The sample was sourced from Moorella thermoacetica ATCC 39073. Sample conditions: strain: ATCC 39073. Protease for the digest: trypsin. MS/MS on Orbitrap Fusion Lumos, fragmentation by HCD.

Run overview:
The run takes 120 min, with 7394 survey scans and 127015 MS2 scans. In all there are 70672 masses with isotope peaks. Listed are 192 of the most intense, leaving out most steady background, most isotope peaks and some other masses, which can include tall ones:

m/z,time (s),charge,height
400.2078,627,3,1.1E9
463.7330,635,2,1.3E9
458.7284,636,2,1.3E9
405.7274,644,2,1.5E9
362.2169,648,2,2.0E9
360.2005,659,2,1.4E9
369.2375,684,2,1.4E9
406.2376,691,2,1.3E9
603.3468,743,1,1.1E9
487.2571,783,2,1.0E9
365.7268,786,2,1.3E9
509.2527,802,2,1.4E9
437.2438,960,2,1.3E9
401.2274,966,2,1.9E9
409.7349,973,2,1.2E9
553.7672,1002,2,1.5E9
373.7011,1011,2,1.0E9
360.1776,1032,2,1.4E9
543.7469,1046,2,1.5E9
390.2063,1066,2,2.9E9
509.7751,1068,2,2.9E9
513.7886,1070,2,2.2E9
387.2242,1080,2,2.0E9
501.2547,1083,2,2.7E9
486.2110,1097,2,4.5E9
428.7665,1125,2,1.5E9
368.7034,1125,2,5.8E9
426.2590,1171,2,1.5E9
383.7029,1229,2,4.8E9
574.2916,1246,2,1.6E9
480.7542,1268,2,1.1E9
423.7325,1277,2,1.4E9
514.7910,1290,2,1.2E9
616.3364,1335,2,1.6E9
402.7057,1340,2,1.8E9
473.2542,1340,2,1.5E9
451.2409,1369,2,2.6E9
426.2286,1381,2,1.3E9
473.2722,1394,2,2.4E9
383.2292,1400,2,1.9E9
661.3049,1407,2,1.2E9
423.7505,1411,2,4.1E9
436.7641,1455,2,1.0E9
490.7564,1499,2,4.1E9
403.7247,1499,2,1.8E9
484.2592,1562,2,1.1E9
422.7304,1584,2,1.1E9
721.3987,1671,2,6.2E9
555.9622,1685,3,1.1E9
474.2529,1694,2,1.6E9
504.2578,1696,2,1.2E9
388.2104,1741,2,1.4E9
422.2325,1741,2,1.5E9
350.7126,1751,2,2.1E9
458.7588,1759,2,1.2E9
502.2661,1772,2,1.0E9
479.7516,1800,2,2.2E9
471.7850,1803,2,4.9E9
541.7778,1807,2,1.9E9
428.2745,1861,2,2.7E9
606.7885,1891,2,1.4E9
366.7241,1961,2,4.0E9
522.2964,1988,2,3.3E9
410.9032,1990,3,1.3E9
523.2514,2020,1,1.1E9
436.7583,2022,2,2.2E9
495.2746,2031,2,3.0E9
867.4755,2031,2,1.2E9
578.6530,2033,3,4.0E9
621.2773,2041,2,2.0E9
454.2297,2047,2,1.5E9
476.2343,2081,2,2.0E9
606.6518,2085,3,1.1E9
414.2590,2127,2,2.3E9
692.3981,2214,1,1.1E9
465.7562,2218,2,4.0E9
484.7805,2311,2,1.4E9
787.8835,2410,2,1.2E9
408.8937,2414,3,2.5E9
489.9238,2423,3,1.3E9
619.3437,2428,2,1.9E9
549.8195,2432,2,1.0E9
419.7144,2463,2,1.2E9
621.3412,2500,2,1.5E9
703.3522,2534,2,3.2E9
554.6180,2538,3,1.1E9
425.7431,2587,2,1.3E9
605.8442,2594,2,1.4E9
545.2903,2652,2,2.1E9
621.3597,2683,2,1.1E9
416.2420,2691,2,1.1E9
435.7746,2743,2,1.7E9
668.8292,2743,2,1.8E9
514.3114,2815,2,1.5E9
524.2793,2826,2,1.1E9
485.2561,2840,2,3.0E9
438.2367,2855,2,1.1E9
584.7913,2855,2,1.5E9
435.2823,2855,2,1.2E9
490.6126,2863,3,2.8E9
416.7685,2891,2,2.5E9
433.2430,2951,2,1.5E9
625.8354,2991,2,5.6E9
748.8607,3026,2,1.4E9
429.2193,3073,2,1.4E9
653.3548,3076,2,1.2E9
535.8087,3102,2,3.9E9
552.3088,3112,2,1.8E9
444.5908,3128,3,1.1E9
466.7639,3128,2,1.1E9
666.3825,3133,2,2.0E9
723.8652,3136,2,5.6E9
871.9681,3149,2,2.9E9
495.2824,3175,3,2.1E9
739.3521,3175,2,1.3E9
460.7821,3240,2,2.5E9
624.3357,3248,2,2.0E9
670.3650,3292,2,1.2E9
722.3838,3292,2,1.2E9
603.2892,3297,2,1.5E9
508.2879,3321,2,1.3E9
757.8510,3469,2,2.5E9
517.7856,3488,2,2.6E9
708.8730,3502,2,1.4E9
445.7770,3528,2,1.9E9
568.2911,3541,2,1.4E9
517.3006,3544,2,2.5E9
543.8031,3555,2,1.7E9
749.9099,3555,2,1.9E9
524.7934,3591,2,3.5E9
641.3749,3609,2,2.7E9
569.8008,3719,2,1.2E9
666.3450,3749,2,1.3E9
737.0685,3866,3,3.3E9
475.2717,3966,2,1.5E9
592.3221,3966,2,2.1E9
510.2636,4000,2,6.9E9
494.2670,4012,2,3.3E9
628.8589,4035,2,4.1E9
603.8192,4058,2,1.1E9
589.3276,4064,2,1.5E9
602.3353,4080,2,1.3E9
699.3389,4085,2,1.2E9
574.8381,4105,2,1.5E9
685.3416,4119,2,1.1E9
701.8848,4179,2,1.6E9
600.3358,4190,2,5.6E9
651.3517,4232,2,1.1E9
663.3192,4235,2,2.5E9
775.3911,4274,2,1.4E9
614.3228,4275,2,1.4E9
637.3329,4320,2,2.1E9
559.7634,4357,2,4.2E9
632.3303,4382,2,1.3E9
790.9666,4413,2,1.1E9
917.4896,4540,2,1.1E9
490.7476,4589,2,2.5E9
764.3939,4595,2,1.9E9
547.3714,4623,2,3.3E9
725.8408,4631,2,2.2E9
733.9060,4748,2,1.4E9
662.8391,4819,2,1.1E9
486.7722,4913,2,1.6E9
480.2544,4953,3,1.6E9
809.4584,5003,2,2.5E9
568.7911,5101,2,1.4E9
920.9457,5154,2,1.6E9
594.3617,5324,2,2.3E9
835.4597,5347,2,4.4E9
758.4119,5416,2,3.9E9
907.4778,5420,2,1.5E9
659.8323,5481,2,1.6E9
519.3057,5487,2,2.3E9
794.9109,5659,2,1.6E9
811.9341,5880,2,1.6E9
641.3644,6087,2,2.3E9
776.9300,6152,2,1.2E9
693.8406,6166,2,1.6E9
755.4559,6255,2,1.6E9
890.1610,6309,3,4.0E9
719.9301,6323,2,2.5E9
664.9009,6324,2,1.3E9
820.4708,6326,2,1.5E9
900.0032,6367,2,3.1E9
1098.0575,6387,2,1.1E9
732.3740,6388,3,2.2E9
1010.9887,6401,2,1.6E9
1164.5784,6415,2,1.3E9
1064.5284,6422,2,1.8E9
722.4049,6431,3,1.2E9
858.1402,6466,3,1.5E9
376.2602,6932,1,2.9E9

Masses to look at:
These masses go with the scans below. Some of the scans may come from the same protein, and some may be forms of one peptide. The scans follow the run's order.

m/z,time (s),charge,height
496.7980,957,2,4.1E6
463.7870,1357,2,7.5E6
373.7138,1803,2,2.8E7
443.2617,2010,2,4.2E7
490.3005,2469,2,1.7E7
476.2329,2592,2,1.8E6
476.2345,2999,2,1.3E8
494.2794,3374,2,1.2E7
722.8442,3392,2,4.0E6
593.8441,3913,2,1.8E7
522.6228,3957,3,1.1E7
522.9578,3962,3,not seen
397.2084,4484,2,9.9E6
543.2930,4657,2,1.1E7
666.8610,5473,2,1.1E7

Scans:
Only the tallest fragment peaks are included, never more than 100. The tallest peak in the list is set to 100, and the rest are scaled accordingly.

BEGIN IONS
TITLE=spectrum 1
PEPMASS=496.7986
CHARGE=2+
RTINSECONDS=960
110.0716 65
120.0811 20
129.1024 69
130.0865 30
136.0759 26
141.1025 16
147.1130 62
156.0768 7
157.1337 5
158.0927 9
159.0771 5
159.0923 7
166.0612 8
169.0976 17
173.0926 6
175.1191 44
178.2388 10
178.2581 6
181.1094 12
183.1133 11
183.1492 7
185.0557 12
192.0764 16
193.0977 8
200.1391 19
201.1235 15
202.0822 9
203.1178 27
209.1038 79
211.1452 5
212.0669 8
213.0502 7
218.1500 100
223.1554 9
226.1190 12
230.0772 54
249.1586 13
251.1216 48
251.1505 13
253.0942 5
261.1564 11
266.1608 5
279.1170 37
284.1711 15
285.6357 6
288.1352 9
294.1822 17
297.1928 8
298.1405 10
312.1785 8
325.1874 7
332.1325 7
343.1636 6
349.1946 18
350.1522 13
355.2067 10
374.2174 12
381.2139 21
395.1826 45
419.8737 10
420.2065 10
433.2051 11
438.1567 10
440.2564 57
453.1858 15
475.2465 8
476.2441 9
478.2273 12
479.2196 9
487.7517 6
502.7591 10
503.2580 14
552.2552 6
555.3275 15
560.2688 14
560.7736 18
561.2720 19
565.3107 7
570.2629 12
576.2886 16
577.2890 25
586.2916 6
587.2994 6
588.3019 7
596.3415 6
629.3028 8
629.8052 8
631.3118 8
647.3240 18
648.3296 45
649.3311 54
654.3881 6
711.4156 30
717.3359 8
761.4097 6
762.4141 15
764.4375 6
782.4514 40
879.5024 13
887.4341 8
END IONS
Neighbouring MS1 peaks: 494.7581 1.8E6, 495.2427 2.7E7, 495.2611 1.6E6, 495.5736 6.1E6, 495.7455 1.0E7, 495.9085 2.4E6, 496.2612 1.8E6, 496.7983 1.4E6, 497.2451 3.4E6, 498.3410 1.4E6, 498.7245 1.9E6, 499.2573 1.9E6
Candidate peptides:
1. IPAGVTVAHK [high, 99%]
Source protein: Peptidoglycan-binding LysM (Moth_2055, Q2RGT8)
Assignments:
110.0716 Imm-H
129.1024 y1-H2O
130.0865 y1-NH3
147.1130 y1
183.1492 a2
211.1452 b2
226.1190 internal PAG
266.1608 y2-H2O
284.1711 y2
325.1874 internal PAGV
355.2067 y3
440.2564 y9²⁺
555.3275 y5
654.3881 y6
711.4156 y7
764.4375 y8-H2O
782.4514 y8
879.5024 y9

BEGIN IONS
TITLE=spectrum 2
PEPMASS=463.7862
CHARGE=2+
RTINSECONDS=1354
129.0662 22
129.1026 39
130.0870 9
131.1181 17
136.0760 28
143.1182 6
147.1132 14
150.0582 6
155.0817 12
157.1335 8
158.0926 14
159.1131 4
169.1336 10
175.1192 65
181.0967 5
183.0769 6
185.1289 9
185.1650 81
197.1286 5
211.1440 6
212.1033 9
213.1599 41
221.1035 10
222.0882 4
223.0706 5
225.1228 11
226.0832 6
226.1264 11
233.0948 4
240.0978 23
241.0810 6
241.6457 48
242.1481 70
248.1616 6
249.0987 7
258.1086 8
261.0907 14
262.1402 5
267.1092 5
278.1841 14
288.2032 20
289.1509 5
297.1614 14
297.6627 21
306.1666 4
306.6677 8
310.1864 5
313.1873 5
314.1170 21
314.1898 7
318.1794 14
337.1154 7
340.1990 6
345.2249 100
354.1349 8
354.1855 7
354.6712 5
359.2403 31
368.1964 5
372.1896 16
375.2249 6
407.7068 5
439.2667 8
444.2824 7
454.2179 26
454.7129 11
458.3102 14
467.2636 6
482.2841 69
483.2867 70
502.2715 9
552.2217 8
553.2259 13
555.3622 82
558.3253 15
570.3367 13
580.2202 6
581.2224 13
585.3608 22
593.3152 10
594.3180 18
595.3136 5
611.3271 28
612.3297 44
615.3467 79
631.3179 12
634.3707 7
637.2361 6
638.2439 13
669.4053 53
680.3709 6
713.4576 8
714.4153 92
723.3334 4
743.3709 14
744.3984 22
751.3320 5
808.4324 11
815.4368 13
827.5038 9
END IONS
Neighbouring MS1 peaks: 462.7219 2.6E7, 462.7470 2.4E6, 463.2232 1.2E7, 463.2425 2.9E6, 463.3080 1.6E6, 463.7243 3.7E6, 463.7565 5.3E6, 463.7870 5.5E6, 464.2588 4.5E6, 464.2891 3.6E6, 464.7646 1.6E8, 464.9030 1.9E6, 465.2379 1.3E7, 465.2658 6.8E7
Candidate peptides:
1. VLVGGGPVTK [high, 99%]
Source protein: Cobalamin B12-binding protein (Moth_1206, Q2RJ69)
Assignments:
129.1026 y1-H2O
130.0870 y1-NH3
147.1132 y1
185.1650 a2
212.1033 internal GGP
213.1599 b2
242.1481 y5-H2O²⁺
248.1616 y2
444.2824 y4
558.3253 y6
615.3467 y7
714.4153 y8
827.5038 y9
Probably mixed in: EQNPVALR, charge 2, m/z 463.76; its peaks: y1 175.1192, b2 258.1086, y2 288.2032, y3 359.2403, y4 458.3102, y5 555.3622, y6 669.4053

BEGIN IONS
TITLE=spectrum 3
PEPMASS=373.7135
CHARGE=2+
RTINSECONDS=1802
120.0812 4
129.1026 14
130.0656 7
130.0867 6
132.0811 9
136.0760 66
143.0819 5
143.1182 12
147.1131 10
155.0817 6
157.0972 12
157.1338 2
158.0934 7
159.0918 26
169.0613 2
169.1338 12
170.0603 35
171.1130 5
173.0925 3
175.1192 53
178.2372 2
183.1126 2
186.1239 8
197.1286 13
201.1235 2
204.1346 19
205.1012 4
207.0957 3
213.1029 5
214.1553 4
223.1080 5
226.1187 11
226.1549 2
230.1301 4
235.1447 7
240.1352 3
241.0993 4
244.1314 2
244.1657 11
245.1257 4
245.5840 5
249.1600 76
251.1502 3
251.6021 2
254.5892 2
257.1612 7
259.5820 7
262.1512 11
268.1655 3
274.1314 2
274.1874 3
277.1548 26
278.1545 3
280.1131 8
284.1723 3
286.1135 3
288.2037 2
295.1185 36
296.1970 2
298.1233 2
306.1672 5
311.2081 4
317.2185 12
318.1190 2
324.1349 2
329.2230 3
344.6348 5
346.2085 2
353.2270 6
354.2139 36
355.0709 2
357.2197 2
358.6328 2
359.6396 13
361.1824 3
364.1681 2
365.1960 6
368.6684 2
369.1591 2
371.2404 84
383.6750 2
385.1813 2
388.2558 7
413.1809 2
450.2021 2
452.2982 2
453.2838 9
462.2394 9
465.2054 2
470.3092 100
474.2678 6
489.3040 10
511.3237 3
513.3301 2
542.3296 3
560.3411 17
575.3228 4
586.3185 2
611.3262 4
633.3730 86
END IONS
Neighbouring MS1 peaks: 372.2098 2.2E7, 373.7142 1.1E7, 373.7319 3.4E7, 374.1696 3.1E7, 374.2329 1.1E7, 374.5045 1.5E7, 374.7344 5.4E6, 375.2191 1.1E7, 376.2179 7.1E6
Candidate peptides:
1. WATALGK [fairly high, 90%]
Source protein: Transport permease protein (Moth_2298, Q2RG54)
Assignments:
129.1026 y1-H2O
130.0867 y1-NH3
147.1131 y1
159.0918 Imm-W
186.1239 y2-H2O
204.1346 y2
230.1301 a2
317.2185 y3
388.2558 y4
489.3040 y5
542.3296 y6-H2O
560.3411 y6

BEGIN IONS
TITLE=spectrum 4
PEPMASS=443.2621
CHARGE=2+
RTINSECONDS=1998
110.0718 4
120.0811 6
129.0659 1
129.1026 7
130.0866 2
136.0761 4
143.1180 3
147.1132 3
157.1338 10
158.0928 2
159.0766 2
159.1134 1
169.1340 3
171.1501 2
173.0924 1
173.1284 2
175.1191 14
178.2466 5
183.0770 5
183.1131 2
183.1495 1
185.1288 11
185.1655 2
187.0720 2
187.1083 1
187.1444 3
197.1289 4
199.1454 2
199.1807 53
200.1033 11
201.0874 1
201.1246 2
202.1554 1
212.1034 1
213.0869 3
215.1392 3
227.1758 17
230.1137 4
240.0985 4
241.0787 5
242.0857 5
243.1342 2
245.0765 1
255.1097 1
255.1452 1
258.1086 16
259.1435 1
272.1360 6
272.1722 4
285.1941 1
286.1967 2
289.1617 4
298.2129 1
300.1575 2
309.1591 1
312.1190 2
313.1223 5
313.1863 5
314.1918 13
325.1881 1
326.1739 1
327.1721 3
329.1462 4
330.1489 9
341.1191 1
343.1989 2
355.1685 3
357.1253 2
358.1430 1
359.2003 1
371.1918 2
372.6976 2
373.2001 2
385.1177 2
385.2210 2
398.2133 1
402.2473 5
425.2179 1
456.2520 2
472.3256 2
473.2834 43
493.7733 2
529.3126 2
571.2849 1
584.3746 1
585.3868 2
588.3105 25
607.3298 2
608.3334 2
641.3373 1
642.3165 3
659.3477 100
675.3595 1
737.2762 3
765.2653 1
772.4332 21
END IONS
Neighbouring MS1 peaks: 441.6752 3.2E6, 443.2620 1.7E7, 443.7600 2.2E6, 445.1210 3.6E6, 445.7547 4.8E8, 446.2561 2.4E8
Candidate peptides:
1. LLEQLNR [low, 60%]
2. LLQENIR [very low, 15%]
3. other [very low, 25%]
Source protein: High-affinity zinc uptake system ATP-binding protein ZnuC (znuC, A0A1J5JGK7, Neomoorella thermoacetica), if the peptide is right
Assignments under the best match:
158.0928 y1-NH3
175.1191 y1
199.1807 a2
215.1392 internal LE-CO
227.1758 b2
230.1137 internal EQ-CO
240.0985 internal EQ-H2O
243.1342 internal LE
258.1086 internal EQ
272.1360 y2-NH3
289.1617 y2
371.1918 internal LEQ
385.2210 y3-NH3
402.2473 y3
641.3373 y5-H2O
642.3165 y5-NH3
659.3477 y5
772.4332 y6

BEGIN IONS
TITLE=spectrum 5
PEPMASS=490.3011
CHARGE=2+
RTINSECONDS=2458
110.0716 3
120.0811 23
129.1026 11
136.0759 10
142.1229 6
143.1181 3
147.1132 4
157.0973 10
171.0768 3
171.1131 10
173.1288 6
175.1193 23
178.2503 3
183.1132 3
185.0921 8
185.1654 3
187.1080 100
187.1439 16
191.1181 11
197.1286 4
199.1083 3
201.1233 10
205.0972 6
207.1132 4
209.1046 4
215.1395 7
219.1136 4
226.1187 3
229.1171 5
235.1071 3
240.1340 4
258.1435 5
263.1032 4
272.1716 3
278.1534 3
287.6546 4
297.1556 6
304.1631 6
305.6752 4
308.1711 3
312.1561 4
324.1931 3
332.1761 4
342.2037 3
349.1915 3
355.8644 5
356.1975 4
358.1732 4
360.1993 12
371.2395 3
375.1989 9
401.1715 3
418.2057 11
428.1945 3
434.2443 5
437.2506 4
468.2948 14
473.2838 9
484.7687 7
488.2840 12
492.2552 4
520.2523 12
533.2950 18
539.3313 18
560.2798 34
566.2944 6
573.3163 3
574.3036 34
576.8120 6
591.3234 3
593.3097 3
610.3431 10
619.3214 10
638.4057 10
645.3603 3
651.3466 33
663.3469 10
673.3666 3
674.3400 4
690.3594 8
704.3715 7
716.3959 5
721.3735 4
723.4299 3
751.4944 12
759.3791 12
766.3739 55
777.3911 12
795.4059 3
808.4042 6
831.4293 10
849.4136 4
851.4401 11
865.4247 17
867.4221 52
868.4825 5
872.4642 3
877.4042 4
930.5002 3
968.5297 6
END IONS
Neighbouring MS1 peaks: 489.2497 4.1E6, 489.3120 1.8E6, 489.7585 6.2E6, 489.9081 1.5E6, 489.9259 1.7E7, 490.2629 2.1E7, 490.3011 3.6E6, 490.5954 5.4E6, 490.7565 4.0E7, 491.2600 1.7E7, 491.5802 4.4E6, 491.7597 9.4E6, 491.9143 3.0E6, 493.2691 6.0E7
Candidate peptides:
1. EVLVAPVPR [fairly high, 90%]
Source protein: Transport permease protein (Moth_2298, Q2RG54)
Assignments:
175.1193 y1
201.1233 a2
229.1171 b2
272.1716 y2
324.1931 b3-H2O
342.2037 b3
371.2395 y3
468.2948 y4
539.3313 y5
638.4057 y6
751.4944 y7
Probably mixed in: ESIAHVASIAANER, charge 3, m/z 489.92; its peaks: y2 304.1631, y3 418.2057, y5 560.2798, y6 673.3666, b8 795.4059, y8 831.4293, y9 930.5002

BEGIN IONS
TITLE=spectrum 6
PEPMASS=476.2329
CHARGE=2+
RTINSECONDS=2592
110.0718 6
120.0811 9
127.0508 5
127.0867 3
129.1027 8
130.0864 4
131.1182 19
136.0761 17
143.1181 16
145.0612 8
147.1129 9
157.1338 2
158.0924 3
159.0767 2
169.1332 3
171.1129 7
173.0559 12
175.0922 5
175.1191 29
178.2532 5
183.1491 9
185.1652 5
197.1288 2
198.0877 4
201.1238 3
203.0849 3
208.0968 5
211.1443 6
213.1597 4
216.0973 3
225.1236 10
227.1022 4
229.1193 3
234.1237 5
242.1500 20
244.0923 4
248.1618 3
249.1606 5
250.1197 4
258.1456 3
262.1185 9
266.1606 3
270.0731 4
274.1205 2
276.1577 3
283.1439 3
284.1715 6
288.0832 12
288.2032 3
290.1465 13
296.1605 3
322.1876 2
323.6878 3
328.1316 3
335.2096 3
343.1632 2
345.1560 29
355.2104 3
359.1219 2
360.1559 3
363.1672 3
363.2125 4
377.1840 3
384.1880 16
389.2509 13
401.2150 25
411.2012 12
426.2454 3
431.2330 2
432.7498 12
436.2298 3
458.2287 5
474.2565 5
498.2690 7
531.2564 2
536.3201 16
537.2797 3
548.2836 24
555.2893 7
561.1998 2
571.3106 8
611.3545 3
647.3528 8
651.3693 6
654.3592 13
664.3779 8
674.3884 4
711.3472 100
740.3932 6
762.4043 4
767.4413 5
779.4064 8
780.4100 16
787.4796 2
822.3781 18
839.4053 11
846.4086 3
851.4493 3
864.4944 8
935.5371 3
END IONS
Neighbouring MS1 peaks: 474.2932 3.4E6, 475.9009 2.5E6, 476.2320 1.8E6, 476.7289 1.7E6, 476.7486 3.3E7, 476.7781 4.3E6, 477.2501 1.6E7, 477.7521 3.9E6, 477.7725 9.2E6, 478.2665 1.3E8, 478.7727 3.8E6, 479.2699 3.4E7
Candidate peptides:
1. DGDQFTLR [high, 99%]
Source protein: Peptidoglycan-binding LysM (Moth_2055, Q2RGT8)
Assignments:
120.0811 Imm-F
145.0612 a2
158.0924 y1-NH3
173.0559 b2
175.1191 y1
270.0731 b3-H2O
288.0832 b3
288.2032 y2
323.6878 y5-H2O²⁺
389.2509 y3
536.3201 y4
647.3528 y5-NH3
664.3779 y5
779.4064 y6
Probably mixed in: LQYFPER, charge 2, m/z 476.75; its peaks: b2 242.1500, y3 401.2150, y4 548.2836, y5 711.3472, y6 839.4053

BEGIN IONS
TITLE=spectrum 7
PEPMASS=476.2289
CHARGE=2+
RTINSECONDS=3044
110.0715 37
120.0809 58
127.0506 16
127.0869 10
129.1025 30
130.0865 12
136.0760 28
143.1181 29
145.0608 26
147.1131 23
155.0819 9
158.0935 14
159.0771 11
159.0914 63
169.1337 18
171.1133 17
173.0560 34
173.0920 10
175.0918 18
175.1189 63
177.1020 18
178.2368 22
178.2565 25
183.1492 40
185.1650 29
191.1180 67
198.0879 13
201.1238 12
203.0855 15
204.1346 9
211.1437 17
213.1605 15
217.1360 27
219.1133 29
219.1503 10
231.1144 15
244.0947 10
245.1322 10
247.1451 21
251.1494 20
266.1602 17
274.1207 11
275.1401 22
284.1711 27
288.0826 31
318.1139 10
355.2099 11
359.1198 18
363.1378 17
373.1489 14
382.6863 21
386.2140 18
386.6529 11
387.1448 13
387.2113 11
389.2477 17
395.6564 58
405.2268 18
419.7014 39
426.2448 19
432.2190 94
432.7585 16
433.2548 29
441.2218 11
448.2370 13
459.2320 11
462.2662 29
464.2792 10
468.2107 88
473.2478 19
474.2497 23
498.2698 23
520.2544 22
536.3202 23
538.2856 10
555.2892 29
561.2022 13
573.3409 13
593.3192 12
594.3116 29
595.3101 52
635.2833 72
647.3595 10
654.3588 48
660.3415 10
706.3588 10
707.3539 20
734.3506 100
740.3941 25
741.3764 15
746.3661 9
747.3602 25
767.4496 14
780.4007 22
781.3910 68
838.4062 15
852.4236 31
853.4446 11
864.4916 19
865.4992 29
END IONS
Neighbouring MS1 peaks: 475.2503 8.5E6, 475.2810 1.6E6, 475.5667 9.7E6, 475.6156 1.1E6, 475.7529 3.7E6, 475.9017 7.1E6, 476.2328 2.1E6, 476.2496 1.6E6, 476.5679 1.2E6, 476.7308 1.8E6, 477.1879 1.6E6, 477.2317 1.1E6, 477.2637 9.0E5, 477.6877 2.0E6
The same precursor as scan 6, but 8 min later. The peaks in common include that scan's b2, b3, y1, y3 and y4.
Candidate peptides:
1. DGDQFTLR [fairly high, 90%]
Source protein: Peptidoglycan-binding LysM (Moth_2055, Q2RGT8)
Assignments:
120.0809 Imm-F
145.0608 a2
158.0935 y1-NH3
173.0560 b2
175.1189 y1
288.0826 b3
389.2477 y3
536.3202 y4
Probably mixed in: AFVDDMVR, charge 2, m/z 476.73; its peaks: b2 219.1133, y3 405.2268, y4 520.2544, y5 635.2833, y6 734.3506

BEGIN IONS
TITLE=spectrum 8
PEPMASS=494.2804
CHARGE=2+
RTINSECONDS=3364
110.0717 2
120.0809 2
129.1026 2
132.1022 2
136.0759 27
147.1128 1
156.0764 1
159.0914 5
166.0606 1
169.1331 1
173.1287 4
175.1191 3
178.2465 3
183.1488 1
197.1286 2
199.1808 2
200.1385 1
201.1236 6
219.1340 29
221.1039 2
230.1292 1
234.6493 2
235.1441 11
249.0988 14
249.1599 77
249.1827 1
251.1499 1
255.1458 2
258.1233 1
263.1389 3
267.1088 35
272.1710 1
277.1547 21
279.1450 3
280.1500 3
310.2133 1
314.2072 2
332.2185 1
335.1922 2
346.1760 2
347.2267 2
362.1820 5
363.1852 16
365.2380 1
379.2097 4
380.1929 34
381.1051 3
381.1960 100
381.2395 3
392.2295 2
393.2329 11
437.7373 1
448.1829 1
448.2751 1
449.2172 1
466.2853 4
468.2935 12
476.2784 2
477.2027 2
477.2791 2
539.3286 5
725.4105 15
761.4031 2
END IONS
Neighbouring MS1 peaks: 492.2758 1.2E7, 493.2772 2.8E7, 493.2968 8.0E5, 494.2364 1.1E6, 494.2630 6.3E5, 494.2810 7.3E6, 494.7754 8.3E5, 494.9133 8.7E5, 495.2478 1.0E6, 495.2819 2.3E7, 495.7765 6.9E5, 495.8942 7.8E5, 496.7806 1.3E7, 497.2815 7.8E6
Candidate peptides: no peptide assigned

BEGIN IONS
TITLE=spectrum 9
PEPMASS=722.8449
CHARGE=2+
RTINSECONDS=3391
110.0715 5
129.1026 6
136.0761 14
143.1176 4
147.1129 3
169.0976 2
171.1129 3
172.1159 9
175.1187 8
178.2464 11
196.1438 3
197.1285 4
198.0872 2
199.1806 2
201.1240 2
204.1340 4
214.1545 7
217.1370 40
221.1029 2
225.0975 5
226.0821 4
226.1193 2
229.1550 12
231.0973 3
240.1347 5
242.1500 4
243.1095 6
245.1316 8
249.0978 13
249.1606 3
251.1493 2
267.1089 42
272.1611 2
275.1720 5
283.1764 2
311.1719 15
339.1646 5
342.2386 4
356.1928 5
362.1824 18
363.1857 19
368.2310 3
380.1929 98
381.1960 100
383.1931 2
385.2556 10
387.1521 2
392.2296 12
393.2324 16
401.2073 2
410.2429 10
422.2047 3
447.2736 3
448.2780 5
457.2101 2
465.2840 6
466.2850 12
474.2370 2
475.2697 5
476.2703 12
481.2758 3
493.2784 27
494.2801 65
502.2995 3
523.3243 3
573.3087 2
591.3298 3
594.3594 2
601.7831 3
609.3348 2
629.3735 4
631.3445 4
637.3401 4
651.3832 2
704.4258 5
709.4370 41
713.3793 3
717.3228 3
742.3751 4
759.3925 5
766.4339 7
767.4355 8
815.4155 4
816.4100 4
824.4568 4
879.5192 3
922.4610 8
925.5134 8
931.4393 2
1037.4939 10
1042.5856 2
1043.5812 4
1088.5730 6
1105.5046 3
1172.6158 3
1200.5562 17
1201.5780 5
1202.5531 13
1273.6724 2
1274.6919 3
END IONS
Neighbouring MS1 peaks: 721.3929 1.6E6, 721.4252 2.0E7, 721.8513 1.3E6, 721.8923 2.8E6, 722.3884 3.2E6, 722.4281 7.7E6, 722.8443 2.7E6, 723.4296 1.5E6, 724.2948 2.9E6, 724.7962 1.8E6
Candidate peptides:
1. MIYDYQENLAGK [high, 99%]
Source protein: Peptidoglycan-binding LysM (Moth_2055, Q2RGT8)
Assignments:
129.1026 y1-H2O
136.0761 Imm-Y
147.1129 y1
204.1340 y2
217.1370 a2
242.1500 internal LAG
245.1316 b2
275.1720 y3
502.2995 y5
631.3445 y6
742.3751 y7-NH3
759.3925 y7
922.4610 y8
1037.4939 y9
1200.5562 y10
Probably mixed in: QNLYTDPQVPIR, charge 2, m/z 722.38; its peaks: y1 175.1187, b2 243.1095, b3 356.1928, y3 385.2556, y6 709.4370, y8 925.5134, y9 1088.5730

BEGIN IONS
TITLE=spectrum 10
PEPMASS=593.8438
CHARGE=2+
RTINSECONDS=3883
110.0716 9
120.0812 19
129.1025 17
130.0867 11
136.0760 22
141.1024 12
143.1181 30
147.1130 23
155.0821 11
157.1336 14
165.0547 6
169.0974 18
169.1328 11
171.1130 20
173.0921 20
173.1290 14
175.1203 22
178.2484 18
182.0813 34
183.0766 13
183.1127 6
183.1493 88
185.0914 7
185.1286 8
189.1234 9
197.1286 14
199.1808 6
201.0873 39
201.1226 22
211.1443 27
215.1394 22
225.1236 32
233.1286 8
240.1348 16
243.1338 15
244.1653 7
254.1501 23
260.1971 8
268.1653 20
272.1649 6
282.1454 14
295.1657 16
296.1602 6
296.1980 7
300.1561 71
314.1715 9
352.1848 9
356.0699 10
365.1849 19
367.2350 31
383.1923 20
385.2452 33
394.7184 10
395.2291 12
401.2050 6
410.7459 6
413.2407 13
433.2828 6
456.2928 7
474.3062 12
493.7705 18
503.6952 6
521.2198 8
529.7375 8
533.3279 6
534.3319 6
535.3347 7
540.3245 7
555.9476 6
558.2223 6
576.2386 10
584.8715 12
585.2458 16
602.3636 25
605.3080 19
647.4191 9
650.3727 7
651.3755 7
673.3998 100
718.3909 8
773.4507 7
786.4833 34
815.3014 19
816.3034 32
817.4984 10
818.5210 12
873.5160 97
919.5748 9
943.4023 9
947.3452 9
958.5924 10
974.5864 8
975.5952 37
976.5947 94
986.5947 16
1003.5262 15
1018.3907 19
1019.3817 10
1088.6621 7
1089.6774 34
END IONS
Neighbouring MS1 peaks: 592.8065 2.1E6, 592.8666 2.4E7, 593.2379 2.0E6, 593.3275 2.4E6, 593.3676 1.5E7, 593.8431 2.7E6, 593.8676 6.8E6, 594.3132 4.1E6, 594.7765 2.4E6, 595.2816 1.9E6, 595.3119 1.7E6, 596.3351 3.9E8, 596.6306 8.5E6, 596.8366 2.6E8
Candidate peptides:
1. EAISIAQSLVR [high, 99%]
Source protein: Cobalamin B12-binding protein (Moth_1206, Q2RJ69)
Assignments:
173.0921 a2
175.1203 y1
183.0766 b2-H2O
201.0873 b2
296.1602 b3-H2O
314.1715 b3
383.1923 b4-H2O
385.2452 internal AISI
401.2050 b4
456.2928 y4-H2O
474.3062 y4
602.3636 y5
673.3998 y6
786.4833 y7
873.5160 y8
986.5947 y9

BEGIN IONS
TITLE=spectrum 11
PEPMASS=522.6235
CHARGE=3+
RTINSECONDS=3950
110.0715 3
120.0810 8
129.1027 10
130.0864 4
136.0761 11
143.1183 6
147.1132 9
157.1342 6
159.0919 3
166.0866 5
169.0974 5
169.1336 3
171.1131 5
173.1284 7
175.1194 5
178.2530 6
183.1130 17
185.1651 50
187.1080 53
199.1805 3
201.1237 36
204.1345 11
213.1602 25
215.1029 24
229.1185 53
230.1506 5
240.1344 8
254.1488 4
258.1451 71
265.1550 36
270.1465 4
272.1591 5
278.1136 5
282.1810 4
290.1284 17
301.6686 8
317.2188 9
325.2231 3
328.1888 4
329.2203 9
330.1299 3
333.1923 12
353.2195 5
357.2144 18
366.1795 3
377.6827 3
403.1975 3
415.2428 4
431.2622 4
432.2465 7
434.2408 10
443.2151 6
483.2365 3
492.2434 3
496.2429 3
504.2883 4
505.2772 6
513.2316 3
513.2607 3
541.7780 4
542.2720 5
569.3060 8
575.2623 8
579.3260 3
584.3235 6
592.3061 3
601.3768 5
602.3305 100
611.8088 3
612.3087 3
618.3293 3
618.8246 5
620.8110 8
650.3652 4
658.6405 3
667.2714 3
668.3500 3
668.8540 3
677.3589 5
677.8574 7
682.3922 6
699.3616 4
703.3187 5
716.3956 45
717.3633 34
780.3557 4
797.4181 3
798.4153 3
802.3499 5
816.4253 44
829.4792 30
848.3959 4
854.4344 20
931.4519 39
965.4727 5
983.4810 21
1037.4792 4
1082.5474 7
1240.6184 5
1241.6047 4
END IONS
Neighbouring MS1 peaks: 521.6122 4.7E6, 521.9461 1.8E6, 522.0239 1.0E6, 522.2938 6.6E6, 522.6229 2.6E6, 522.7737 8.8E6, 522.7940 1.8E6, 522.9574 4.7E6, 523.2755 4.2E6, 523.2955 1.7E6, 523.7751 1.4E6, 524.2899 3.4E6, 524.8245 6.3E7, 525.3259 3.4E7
Candidate peptides:
1. IVIGTVEGDIHDIGK [high, 99%]
Source protein: Cobalamin B12-binding protein (Moth_1206, Q2RJ69)
Assignments:
110.0715 Imm-H
129.1027 y1-H2O
130.0864 y1-NH3
147.1132 y1
185.1651 a2
187.1080 y2-NH3
204.1345 y2
213.1602 b2
240.1344 internal GTV-H2O
254.1488 internal IGT-H2O
258.1451 internal GTV
272.1591 internal IGT
317.2188 y3
366.1795 internal DIH
432.2465 y4
483.2365 y9-H2O²⁺
492.2434 y9²⁺
541.7780 y10²⁺
569.3060 y5
592.3061 y11²⁺
611.8088 y12-H2O²⁺
612.3087 y12-H2O²⁺+i
620.8110 y12²⁺
668.3500 y13-H2O²⁺
668.8540 y13-H2O²⁺+i
677.3589 y13²⁺
677.8574 y13²⁺+i
682.3922 y6
797.4181 y7
854.4344 y8
965.4727 y9-H2O
983.4810 y9
1082.5474 y10
1240.6184 y12
Probably mixed in: LDVDPATWK, charge 2, m/z 522.77; its peaks: b2 229.1185, b3 328.1888, y2 333.1923, y3 434.2408, b4 443.2151, y4 505.2772, y5 602.3305, y7 816.4253, y8 931.4519

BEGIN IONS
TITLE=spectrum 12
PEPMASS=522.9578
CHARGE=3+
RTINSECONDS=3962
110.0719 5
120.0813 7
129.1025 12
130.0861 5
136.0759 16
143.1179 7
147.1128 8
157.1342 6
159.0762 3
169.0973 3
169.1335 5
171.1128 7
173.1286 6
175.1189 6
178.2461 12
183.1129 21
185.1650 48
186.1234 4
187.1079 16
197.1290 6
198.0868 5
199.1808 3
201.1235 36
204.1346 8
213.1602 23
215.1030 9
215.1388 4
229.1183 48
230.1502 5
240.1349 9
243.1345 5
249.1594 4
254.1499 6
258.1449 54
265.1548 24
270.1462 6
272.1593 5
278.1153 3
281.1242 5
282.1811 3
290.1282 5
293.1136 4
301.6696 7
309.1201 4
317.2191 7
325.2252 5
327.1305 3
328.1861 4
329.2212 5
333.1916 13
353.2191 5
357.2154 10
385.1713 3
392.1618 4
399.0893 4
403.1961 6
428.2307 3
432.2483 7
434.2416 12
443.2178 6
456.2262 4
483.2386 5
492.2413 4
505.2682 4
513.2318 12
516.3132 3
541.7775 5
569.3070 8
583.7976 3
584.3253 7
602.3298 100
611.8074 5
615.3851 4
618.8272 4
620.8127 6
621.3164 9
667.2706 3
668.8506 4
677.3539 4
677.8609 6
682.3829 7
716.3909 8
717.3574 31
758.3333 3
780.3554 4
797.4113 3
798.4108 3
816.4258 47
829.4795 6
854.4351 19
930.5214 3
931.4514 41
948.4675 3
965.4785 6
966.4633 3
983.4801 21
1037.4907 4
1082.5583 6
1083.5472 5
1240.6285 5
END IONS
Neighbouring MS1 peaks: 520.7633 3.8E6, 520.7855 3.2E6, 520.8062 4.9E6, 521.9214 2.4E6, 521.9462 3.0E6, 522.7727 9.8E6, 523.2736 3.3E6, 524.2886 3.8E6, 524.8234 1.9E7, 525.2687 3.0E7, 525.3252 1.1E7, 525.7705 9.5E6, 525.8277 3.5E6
Candidate peptides:
1. IVIGTVEGDIHDIGK as its M+1 isotope [high, 99%]
Source protein: Cobalamin B12-binding protein (Moth_1206, Q2RJ69)
Assignments:
110.0719 Imm-H
129.1025 y1-H2O
130.0861 y1-NH3
147.1128 y1
185.1650 a2
186.1234 y2-H2O
187.1079 y2-NH3
204.1346 y2
213.1602 b2
240.1349 internal GTV-H2O
254.1499 internal IGT-H2O
258.1449 internal GTV
272.1593 internal IGT
317.2191 y3
432.2483 y4
483.2386 y9-H2O²⁺
492.2413 y9²⁺
541.7775 y10²⁺
569.3070 y5
611.8074 y12-H2O²⁺
620.8127 y12²⁺
621.3164 y12²⁺+i
668.8506 y13-NH3²⁺
677.3539 y13²⁺
677.8609 y13²⁺+i
682.3829 y6
797.4113 y7
798.4108 y7+i
854.4351 y8
965.4785 y9-H2O
966.4633 y9-NH3
983.4801 y9
1082.5583 y10
1240.6285 y12

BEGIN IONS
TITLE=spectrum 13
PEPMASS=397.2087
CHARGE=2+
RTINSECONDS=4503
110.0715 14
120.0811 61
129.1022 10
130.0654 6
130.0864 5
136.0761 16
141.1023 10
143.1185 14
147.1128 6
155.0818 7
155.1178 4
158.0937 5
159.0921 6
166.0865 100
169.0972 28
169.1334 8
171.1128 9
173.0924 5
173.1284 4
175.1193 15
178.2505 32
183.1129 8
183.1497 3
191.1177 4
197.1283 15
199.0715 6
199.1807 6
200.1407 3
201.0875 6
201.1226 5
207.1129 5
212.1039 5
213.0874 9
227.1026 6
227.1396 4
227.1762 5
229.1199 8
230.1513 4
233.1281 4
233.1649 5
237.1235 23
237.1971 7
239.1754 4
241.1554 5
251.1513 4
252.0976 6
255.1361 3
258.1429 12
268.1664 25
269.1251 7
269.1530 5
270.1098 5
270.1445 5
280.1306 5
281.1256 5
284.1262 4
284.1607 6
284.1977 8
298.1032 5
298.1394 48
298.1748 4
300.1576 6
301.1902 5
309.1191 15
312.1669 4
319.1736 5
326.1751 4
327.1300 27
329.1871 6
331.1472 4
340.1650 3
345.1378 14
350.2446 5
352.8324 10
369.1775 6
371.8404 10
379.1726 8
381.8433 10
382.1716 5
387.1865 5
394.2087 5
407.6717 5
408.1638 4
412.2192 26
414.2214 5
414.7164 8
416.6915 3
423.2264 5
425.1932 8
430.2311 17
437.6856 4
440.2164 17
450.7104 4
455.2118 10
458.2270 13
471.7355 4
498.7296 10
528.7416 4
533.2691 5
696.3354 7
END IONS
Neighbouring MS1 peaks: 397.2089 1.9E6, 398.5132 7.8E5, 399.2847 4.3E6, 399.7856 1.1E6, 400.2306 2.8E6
Candidate peptides: not identified

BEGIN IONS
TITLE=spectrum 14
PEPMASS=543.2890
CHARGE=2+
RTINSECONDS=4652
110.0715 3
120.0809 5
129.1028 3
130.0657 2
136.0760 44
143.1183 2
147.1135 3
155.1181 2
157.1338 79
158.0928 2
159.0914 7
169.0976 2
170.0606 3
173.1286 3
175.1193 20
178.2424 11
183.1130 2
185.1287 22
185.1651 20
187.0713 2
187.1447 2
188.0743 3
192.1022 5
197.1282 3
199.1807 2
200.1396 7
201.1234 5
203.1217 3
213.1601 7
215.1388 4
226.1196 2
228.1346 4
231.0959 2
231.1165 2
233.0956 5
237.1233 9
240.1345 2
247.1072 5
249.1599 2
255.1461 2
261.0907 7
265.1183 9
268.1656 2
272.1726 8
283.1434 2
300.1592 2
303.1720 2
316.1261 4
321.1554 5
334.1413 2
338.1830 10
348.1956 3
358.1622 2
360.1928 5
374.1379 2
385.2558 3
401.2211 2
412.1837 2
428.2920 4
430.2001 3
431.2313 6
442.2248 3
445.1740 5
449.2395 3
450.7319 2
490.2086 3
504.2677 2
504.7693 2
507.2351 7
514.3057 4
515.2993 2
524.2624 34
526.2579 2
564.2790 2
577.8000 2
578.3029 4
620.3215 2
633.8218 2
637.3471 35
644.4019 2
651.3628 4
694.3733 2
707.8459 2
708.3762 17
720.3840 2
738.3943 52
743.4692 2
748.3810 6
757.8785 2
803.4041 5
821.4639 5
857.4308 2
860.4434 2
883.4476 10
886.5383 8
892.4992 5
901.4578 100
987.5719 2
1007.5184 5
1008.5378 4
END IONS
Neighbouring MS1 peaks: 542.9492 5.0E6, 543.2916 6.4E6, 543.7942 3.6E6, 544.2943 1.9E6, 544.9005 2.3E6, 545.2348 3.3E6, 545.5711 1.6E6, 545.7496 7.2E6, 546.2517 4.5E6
Candidate peptides:
1. AIYTIWYR [fairly high, 90%]
Source protein: Transport permease protein (Moth_2298, Q2RG54)
Assignments:
136.0760 Imm-Y
157.1338 a2
158.0928 y1-NH3
159.0914 Imm-W
175.1193 y1
185.1287 b2
187.1447 internal TI-CO
197.1282 internal TI-H2O
215.1388 internal TI
237.1233 internal YT-CO
247.1072 internal YT-H2O
265.1183 internal YT
321.1554 y2-NH3
338.1830 y2
348.1956 b3
401.2211 internal TIW
431.2313 b4-H2O
442.2248 y6-H2O²⁺
449.2395 b4
507.2351 y3-NH3
524.2624 y3
564.2790 internal YTIW
620.3215 y4-NH3
637.3471 y4
720.3840 y5-H2O
738.3943 y5
883.4476 y6-H2O
901.4578 y6
Probably mixed in: IVMEFDALGHEIPR, charge 3, m/z 542.95; its peaks: b2 213.1601, y2 272.1726, y3 385.2558, y5 651.3628, y6 708.3762, y7 821.4639, y8 892.4992

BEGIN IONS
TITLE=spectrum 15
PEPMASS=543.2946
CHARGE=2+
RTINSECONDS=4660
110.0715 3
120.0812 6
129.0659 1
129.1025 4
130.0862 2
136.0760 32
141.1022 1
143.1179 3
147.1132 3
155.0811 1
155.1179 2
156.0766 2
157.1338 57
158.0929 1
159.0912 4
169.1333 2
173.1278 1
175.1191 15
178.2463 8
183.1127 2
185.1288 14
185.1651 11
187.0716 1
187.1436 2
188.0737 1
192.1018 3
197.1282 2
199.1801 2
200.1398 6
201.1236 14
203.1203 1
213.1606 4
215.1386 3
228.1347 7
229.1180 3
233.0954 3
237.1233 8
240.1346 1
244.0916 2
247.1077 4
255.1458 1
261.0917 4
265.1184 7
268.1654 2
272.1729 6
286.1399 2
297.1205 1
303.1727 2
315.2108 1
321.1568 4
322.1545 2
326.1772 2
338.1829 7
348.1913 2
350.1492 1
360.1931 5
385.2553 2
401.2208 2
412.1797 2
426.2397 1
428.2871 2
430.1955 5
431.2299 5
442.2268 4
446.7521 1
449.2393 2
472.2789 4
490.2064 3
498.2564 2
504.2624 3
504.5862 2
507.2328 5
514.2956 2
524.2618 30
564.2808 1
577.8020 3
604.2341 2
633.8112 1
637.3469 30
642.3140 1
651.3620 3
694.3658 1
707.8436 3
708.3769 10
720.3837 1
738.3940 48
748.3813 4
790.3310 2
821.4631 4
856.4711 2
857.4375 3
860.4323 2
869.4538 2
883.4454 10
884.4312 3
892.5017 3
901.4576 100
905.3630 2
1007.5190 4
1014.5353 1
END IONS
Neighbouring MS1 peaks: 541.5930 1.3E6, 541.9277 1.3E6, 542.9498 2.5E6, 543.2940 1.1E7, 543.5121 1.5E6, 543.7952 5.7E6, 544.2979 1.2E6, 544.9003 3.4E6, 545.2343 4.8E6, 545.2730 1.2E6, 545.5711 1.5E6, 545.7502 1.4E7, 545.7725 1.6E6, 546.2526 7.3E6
The same precursor as scan 14 and at about the same time. The peaks in common include scan 14's b3, b4, y1, y2, y3, y4, y5 and y6.
Candidate peptides:
1. AIYTIWYR [high, 99%]
Source protein: Transport permease protein (Moth_2298, Q2RG54)
Assignments:
136.0760 Imm-Y
157.1338 a2
158.0929 y1-NH3
159.0912 Imm-W
175.1191 y1
185.1288 b2
187.1436 internal TI-CO
197.1282 internal TI-H2O
215.1386 internal TI
237.1233 internal YT-CO
247.1077 internal YT-H2O
265.1184 internal YT
321.1568 y2-NH3
322.1545 internal WY-CO
338.1829 y2
348.1913 b3
350.1492 internal WY
401.2208 internal TIW
431.2299 b4-H2O
442.2268 y6-H2O²⁺
449.2393 b4
507.2328 y3-NH3
524.2618 y3
564.2808 internal YTIW
637.3469 y4
720.3837 y5-H2O
738.3940 y5
883.4454 y6-H2O
884.4312 y6-NH3
901.4576 y6
1014.5353 y7
Probably mixed in: IVMEFDALGHEIPR, charge 3, m/z 542.95; its peaks: b2 213.1606, y2 272.1729, y3 385.2553, y4 514.2956, y5 651.3620, y6 708.3769, y7 821.4631, y8 892.5017

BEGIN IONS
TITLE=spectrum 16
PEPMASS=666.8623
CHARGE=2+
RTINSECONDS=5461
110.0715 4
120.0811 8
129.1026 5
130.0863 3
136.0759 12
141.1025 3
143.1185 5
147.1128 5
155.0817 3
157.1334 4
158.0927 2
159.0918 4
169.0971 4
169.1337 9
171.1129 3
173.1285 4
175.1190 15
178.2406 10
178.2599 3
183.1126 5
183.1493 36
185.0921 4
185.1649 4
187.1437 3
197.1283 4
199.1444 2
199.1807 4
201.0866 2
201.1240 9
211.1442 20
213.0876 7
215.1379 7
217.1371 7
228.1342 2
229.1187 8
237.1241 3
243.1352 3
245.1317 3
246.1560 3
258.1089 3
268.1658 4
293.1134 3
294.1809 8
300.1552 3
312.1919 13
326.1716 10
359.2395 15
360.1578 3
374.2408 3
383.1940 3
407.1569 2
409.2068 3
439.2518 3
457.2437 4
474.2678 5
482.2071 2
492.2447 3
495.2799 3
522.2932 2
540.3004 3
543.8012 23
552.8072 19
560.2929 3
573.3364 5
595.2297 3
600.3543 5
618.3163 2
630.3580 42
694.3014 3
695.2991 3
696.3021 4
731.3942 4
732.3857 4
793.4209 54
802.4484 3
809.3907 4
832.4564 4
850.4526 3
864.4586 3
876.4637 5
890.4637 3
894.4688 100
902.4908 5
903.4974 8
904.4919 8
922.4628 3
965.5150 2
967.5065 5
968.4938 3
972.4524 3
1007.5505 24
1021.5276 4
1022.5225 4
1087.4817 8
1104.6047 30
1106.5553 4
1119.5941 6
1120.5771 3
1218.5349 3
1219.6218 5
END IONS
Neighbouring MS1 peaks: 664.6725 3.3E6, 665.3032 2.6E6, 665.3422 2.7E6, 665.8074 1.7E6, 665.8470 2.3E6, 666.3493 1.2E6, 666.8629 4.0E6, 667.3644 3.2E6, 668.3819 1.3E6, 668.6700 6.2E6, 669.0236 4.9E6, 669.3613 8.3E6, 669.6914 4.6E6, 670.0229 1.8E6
Candidate peptides:
1. IDPLTYGVDALR [high, 99%]
Source protein: Transport permease protein (Moth_2298, Q2RG54)
Assignments:
136.0759 Imm-Y
158.0927 y1-NH3
175.1190 y1
183.1493 internal PL-CO
185.0921 internal DP-CO
187.1437 internal LT-CO
197.1283 internal LT-H2O
201.1240 a2
211.1442 internal PL
213.0876 internal DP
215.1379 internal LT
229.1187 b2
294.1809 internal PLT-H2O
300.1552 internal DAL
312.1919 internal PLT
326.1716 b3
359.2395 y3
439.2518 b4
457.2437 y4-NH3
474.2678 y4
495.2799 y9-H2O²⁺
522.2932 b5-H2O
540.3004 b5
543.8012 y10-H2O²⁺
552.8072 y10²⁺
573.3364 y5
630.3580 y6
793.4209 y7
876.4637 y8-H2O
894.4688 y8
1007.5505 y9
1104.6047 y10
1219.6218 y11

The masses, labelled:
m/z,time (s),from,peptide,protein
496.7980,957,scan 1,IPAGVTVAHK,Peptidoglycan-binding LysM (Q2RGT8)
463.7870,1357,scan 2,VLVGGGPVTK,Cobalamin B12-binding protein (Q2RJ69)
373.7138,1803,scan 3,WATALGK,Transport permease protein (Q2RG54)
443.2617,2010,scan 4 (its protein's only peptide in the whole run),LLEQLNR (uncertain),"znuC, if the peptide is right (rests on one peptide)"
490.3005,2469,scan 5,EVLVAPVPR,Transport permease protein (Q2RG54)
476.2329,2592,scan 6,DGDQFTLR,Peptidoglycan-binding LysM (Q2RGT8)
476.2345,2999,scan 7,DGDQFTLR,Peptidoglycan-binding LysM (Q2RGT8)
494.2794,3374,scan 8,unassigned,-
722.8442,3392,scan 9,MIYDYQENLAGK,Peptidoglycan-binding LysM (Q2RGT8)
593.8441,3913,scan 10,EAISIAQSLVR,Cobalamin B12-binding protein (Q2RJ69)
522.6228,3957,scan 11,IVIGTVEGDIHDIGK,Cobalamin B12-binding protein (Q2RJ69)
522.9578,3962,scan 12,IVIGTVEGDIHDIGK as its M+1 isotope,Cobalamin B12-binding protein (Q2RJ69)
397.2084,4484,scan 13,unassigned,-
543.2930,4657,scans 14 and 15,AIYTIWYR,Transport permease protein (Q2RG54)
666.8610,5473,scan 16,IDPLTYGVDALR,Transport permease protein (Q2RG54)

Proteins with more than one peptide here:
- Scans 1, 6, 7 and 9: 3 peptides of Peptidoglycan-binding LysM (Moth_2055, Q2RGT8). These scans cover residues 172-179, 268-277 and 322-333 of its 333 residues.
- Scans 2, 10, 11 and 12: 3 peptides of Cobalamin B12-binding protein (Moth_1206, Q2RJ69). These scans cover residues 94-108, 177-186 and 203-213 of its 224 residues.
- Scans 3, 5, 14, 15 and 16: 4 peptides of Transport permease protein (Moth_2298, Q2RG54). These scans cover residues 7-14, 96-111 and 207-218 of its 264 residues.